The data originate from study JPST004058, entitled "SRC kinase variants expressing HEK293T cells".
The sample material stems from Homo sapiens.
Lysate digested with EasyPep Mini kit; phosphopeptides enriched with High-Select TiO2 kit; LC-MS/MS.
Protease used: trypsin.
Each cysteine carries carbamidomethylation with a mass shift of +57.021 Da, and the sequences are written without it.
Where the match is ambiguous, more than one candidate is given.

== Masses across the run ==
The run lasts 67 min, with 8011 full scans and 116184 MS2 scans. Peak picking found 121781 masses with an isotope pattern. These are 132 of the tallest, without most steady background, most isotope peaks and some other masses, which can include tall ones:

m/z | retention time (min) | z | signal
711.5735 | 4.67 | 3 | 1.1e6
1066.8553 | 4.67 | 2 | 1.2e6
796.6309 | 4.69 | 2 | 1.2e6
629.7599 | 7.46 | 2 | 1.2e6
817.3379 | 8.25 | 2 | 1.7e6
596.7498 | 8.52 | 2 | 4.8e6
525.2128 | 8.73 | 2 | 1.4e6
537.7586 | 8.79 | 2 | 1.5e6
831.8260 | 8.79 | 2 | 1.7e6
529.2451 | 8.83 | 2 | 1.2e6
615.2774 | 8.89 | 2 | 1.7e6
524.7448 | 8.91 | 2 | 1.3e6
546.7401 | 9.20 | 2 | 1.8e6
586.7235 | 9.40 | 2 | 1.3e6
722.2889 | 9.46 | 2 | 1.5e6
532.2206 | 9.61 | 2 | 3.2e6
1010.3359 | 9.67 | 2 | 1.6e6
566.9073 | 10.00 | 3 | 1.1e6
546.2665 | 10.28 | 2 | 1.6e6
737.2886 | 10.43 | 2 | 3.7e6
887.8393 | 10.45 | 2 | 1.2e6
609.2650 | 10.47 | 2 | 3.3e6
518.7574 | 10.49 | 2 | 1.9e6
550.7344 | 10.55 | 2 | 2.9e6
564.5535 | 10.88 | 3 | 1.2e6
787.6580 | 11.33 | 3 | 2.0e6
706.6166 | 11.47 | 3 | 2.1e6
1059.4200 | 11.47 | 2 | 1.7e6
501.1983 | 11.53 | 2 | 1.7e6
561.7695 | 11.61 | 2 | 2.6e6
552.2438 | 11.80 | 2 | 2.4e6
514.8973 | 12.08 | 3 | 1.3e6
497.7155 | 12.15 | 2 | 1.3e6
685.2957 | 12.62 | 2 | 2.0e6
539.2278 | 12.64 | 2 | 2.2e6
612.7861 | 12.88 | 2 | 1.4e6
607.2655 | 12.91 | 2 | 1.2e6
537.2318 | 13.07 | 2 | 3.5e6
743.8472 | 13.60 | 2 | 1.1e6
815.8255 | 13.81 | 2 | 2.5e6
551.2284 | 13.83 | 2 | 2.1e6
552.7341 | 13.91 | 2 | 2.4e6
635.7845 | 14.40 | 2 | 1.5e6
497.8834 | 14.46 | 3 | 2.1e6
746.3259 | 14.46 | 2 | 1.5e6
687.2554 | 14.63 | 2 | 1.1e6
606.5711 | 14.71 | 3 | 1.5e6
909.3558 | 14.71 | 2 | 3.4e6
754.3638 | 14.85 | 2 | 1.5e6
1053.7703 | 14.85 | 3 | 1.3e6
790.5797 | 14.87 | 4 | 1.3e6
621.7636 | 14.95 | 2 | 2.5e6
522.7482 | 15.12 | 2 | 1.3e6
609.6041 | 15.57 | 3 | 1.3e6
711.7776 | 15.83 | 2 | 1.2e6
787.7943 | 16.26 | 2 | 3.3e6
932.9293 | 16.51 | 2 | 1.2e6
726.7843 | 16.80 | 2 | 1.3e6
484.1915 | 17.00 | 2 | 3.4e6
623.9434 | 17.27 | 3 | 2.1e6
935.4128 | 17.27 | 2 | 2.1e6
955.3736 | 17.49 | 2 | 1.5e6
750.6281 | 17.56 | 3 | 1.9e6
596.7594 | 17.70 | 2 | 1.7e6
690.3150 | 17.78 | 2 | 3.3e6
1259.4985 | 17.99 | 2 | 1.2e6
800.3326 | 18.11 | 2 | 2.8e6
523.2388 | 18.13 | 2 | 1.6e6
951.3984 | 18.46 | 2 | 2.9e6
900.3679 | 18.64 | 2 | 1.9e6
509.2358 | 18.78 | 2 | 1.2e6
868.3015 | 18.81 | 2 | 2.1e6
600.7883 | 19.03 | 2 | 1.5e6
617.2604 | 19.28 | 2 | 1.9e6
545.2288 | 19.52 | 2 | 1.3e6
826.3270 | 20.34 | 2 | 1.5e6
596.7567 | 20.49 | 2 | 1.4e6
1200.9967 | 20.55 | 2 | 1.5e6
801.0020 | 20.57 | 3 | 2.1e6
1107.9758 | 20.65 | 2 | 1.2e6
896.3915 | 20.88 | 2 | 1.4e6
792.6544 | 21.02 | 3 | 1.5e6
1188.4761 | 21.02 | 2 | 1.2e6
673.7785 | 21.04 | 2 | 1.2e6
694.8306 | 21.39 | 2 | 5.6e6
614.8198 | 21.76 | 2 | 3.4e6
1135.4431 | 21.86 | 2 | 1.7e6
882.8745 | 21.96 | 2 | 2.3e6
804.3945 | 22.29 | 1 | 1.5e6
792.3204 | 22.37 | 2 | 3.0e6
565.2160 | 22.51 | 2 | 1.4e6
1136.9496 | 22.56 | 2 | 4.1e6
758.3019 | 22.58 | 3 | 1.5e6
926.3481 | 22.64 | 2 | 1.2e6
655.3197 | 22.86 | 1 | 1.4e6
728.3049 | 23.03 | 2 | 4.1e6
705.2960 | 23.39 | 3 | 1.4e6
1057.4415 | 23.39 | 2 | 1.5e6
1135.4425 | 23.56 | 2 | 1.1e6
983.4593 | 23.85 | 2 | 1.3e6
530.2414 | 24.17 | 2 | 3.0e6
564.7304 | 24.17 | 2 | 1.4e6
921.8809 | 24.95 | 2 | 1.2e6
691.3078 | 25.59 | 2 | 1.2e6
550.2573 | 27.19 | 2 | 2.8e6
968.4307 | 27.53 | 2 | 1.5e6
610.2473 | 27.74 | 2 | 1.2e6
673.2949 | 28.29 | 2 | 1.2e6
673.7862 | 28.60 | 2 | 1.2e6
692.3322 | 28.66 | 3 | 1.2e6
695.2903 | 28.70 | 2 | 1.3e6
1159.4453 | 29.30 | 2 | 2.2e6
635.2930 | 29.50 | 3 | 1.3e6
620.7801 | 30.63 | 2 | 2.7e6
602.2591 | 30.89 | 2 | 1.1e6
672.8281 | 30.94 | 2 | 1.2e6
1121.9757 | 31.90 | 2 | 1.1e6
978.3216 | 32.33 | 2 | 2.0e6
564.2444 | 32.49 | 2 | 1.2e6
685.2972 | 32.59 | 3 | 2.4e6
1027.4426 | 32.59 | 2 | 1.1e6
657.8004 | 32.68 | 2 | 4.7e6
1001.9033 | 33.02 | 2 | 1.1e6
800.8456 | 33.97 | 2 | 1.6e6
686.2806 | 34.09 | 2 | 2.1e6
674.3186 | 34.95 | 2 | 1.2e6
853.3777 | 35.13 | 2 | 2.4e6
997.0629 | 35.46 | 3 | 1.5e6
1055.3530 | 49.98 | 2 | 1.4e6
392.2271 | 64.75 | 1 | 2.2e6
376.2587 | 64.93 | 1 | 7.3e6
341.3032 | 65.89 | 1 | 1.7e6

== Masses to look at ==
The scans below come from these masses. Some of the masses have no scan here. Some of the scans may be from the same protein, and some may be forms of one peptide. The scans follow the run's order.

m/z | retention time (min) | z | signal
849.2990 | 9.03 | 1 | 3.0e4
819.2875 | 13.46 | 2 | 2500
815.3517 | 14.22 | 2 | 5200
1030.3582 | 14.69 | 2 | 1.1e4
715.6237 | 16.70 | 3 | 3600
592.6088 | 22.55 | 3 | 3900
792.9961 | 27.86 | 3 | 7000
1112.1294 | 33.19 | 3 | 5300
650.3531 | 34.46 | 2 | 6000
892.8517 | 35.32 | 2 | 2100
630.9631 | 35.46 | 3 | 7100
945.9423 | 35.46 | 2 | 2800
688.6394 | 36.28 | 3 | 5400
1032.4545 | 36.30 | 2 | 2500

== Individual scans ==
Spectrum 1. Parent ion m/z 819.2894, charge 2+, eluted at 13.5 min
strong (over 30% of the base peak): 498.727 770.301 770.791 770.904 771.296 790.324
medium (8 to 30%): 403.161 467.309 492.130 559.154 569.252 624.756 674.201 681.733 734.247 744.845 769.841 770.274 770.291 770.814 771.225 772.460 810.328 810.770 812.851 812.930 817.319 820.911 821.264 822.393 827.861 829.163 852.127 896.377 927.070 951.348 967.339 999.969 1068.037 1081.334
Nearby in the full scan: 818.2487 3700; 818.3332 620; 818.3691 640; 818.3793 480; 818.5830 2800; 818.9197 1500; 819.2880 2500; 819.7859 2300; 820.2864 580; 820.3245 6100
Peak annotations: nothing assigned
Shortlist: no reliable match

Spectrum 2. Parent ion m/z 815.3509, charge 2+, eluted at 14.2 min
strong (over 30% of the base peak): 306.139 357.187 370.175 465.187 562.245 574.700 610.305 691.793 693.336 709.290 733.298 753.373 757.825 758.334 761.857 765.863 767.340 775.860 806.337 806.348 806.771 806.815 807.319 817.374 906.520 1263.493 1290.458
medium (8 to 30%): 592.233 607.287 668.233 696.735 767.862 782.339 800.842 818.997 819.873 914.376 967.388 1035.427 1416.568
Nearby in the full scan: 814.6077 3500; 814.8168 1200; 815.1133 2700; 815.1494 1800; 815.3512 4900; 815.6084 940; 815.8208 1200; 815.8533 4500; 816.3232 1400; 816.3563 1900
Peak annotations: y4 562.245; y12 1416.568; b9 967.388; precursor-H2O 2+ 806.348
Shortlist: {"RGPGYTS[Phospho]APTEEER": "very weak, 30%", "RGPGY[Phospho]TSAPTEEER": "very weak, 15%", "RGPGYT[Phospho]SAPTEEER": "very weak, 10%", "RGPGYTSAPT[Phospho]EEER": "very weak, 5%"}
Same sequence; the site is what is uncertain.
Protein: Isoform 4 of Fragile X messenger ribonucleoprotein 1 (FMR1, Q06787-5), if the peptide is right

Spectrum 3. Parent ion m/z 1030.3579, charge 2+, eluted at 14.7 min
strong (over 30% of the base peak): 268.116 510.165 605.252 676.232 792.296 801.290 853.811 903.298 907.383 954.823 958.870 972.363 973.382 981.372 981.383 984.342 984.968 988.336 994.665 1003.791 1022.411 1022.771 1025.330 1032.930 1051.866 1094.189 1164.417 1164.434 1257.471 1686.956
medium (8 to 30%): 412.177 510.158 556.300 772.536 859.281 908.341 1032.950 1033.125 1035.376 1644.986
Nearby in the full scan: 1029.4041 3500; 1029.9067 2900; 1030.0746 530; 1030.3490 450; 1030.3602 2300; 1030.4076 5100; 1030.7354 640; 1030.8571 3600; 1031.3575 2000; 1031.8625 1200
Peak annotations: y5 605.252; y9 1035.376; y10 +E 1164.434; y14 2+ 859.281; b5 510.158; b9 1025.330; y15-H3PO4 2+ 853.811; b5-H3PO4 412.177; precursor-H3PO4 2+ 981.372
Shortlist: {"GPTSS[Phospho]PCEEEGDEGEEDR": "strong, 85%"}
Protein: Zinc finger CCCH domain-containing protein 18 (ZC3H18, Q86VM9)

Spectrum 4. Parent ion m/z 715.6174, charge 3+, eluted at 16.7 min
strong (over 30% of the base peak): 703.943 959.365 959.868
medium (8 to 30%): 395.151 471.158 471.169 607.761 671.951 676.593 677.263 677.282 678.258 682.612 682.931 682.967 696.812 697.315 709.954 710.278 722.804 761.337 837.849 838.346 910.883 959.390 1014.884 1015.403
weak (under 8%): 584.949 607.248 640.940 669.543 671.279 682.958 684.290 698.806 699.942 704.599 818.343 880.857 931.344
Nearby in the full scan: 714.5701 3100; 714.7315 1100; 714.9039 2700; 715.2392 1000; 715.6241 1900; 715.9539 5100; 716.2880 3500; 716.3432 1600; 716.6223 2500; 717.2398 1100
Peak annotations: y8 2+ 607.761; y10 2+ +TE 722.804; y12 2+ +TE 837.849; y13 2+ +Y[Phospho] 959.365; b3 +VQY[Phospho] 471.169; b7 931.344; y14-NH3 2+ 1014.884; precursor-H3PO4 3+ 682.958; y12 2+ isotope 838.346; y13 2+ isotope 959.868
Shortlist: {"VQY[Phospho]TETEPY[Phospho]HNYRER": "weak, 60%", "VQY[Phospho]TETEPYHNY[Phospho]RER": "very weak, 30%"}
Same sequence; the site is what is uncertain.
Protein: Zinc finger CCCH domain-containing protein 18 (ZC3H18, Q86VM9)

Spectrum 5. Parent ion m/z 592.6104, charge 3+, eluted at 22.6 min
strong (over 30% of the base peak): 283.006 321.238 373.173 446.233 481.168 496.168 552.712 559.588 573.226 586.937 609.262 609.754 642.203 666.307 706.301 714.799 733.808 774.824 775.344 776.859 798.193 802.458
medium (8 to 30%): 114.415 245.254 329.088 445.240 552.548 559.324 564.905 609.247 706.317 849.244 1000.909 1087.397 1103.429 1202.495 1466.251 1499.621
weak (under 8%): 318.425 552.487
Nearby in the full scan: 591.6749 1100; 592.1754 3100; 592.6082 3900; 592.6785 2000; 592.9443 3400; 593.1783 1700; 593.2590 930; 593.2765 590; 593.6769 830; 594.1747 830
Peak annotations: y4 446.233; y5 +I 559.324; y11 2+ 706.301; y12 2+ +H 774.824; y13 3+ +K 559.588; b8 2+ 552.712; b9 2+ +L 609.247; b8-NH3 1087.397; b11-H2O 2+ 706.317; precursor-NH3 3+ 586.937
Shortlist: {"VKHDDHY[Phospho]ELIVDGR": "strong, 90%"}
Protein: Transcriptional regulator Kaiso (ZBTB33, Q86T24)

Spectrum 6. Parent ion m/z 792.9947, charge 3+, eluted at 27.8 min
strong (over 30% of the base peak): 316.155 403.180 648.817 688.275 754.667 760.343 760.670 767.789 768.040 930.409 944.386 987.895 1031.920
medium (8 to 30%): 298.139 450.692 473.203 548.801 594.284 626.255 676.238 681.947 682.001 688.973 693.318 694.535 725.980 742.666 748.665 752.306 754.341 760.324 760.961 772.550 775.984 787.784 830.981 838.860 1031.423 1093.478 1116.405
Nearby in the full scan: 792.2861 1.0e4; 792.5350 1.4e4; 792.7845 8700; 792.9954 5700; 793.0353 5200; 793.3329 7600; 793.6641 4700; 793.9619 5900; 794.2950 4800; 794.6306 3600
Peak annotations: nothing assigned
Shortlist: no peptide assigned

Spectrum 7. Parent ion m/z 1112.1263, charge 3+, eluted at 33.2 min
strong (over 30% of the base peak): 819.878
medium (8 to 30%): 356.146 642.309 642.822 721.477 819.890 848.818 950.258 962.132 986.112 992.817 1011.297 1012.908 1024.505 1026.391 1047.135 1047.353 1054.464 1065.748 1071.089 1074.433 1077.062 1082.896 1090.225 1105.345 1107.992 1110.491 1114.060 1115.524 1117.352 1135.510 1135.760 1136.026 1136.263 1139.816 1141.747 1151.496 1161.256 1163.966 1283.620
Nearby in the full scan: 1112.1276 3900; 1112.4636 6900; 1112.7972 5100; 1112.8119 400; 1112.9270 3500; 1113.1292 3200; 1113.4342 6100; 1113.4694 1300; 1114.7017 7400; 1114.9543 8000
Peak annotations: y10 1115.524; y12 +PA 1283.620; y12 2+ 642.309; y15 2+ +PEE 819.878; b13 2+ 848.818; b16 2+ +PEE 1026.391; internal PEE 356.146
Shortlist: {"ELDEHELDY[Phospho]DEEVPEEPAPAVQEDEAEK": "weak, 60%"}
Protein: Zinc finger CCCH domain-containing protein 18 (ZC3H18, Q86VM9), if the peptide is right

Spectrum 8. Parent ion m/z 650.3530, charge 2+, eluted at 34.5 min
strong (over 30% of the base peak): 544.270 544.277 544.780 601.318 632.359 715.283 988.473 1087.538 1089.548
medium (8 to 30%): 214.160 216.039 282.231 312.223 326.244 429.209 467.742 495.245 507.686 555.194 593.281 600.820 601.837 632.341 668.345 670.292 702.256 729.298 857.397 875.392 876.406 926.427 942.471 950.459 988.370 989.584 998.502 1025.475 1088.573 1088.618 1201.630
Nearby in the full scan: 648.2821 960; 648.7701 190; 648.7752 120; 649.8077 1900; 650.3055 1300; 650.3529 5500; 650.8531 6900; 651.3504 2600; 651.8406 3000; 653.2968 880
Peak annotations: y5 632.359; y6 +Y[Phospho] 875.392; y7 +L 988.473; y8 +V 1087.538; y8 2+ 544.277; y9 2+ +L 600.820; b3 +VLV 312.223; b5 +LY[Phospho] 668.345; b8 +DEI 1025.475; y6-H2O 857.397; internal LVL 326.244; imm Y(ph) 216.039
Shortlist: {"VLVLY[Phospho]DEIKK": "weak, 50%", "VLVLY[Phospho]DELKK": "weak, 50%"}
Mass alone cannot separate the I and L versions.
Protein: ADP/ATP translocase 2 (SLC25A5, P05141) (or a close relative)

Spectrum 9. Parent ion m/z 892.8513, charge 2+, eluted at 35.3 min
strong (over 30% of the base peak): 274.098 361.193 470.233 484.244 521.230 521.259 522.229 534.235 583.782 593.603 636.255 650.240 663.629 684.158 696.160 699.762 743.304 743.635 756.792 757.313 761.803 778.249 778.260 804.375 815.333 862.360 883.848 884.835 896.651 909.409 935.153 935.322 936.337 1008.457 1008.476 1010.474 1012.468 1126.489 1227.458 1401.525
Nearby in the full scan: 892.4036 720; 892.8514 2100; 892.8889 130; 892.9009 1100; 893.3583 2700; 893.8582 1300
Peak annotations: y2 +WR 361.193; y3 +C 521.230; y4 +D 636.255; y8 1008.457; y10 2+ +M[Oxidation]Y[Phospho] 699.762; b3 +GTD 274.098; b8 935.322; precursor-H2O 2+ 883.848
Shortlist: {"GTDIM[Oxidation]Y[Phospho]TGTLDCWR": "strong, 95%"}
Protein: ADP/ATP translocase 2 (SLC25A5, P05141)

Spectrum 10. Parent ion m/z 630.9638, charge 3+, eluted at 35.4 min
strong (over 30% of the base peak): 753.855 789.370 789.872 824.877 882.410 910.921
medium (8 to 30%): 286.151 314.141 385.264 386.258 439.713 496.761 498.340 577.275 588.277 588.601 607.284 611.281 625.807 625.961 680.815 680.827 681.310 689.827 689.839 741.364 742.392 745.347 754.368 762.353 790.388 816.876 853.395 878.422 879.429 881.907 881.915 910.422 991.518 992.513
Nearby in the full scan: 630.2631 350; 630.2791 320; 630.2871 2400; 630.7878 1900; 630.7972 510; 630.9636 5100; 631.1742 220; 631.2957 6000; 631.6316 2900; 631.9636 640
Peak annotations: y4 498.340; y5 +Y[Phospho] 741.364; y6 +H 878.422; y6 2+ 439.713; y7 +L 991.518; y11 2+ 753.855; y12 2+ +A 789.370; y13 2+ +A 824.877; y14 2+ +G 853.395; y15 2+ +G 881.915; y15 3+ 588.277; y16 2+ +G 910.422; y16 3+ 607.284; b5 314.141; y10-NH3 2+ 680.815; y11-NH3 2+ 745.347; a5 286.151; y12 2+ isotope 789.872; y6 isotope 879.429; y15 2+ isotope 882.410; y7 isotope 992.513
Shortlist: {"AGGGAAEQEELHY[Phospho]IPIR": "very strong, 99%"}
Protein: Serine/threonine-protein kinase Nek9 (NEK9, Q8TD19)

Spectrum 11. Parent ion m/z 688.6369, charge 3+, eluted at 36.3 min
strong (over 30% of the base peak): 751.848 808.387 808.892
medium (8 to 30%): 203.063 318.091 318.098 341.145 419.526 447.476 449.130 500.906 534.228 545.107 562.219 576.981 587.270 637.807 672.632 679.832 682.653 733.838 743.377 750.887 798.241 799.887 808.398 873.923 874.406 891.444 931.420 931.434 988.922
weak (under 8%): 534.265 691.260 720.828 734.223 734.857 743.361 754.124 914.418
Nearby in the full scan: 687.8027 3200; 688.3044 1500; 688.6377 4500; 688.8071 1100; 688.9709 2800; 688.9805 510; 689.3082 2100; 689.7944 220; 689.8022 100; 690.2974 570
Peak annotations: y9 2+ 587.270; y12 2+ +ETV 751.848; y13 2+ +I 808.387; y14 2+ +M 873.923; y15 2+ +D 931.420; y16 2+ +D 988.922; b2 +SD 203.063; b3 +D 318.091; b4 +M 449.130; b5 +I 562.219; b6 +E 691.260; y13-NH3 2+ 799.887; y13 2+ isotope 808.892
Shortlist: {"SDDMIETVY[Phospho]NDRGEIVK": "strong, 90%"}
Protein: Rho guanine nucleotide exchange factor 10 (ARHGEF10, O15013)

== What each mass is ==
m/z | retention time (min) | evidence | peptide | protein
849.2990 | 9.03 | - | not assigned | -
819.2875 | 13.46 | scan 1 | not assigned | -
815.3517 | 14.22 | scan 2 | RGPGYTS[Phospho]APTEEER (only a guess) | FMR1, if the peptide is right
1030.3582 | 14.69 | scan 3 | GPTSS[Phospho]PCEEEGDEGEEDR | ZC3H18
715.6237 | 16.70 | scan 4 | VQY[Phospho]TETEPY[Phospho]HNYRER (site uncertain) | ZC3H18
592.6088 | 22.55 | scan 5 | VKHDDHY[Phospho]ELIVDGR | ZBTB33
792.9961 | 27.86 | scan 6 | not assigned | -
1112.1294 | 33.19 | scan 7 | ELDEHELDY[Phospho]DEEVPEEPAPAVQEDEAEK (uncertain) | ZC3H18, if the peptide is right
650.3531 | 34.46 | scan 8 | VLVLY[Phospho]DEIKK (I or L uncertain) | SLC25A5 (or a close relative)
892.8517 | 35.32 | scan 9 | GTDIM[Oxidation]Y[Phospho]TGTLDCWR | SLC25A5
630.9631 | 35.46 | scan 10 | AGGGAAEQEELHY[Phospho]IPIR | NEK9
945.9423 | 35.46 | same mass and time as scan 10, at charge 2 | AGGGAAEQEELHY[Phospho]IPIR | NEK9
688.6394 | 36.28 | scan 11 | SDDMIETVY[Phospho]NDRGEIVK | ARHGEF10
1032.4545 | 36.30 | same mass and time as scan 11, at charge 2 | SDDMIETVY[Phospho]NDRGEIVK | ARHGEF10

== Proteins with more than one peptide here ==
- Scans 3 and 4: 2 peptides of Zinc finger CCCH domain-containing protein 18 (ZC3H18, Q86VM9). These scans cover residues 91-108 and 390-404 of its 953 residues. Scan 7 may belong here too.
- Scans 8 and 9: 2 peptides of ADP/ATP translocase 2 (SLC25A5, P05141). These scans cover residues 246-259 and 287-296 of its 298 residues. 1 of the peptides could also come from a close relative.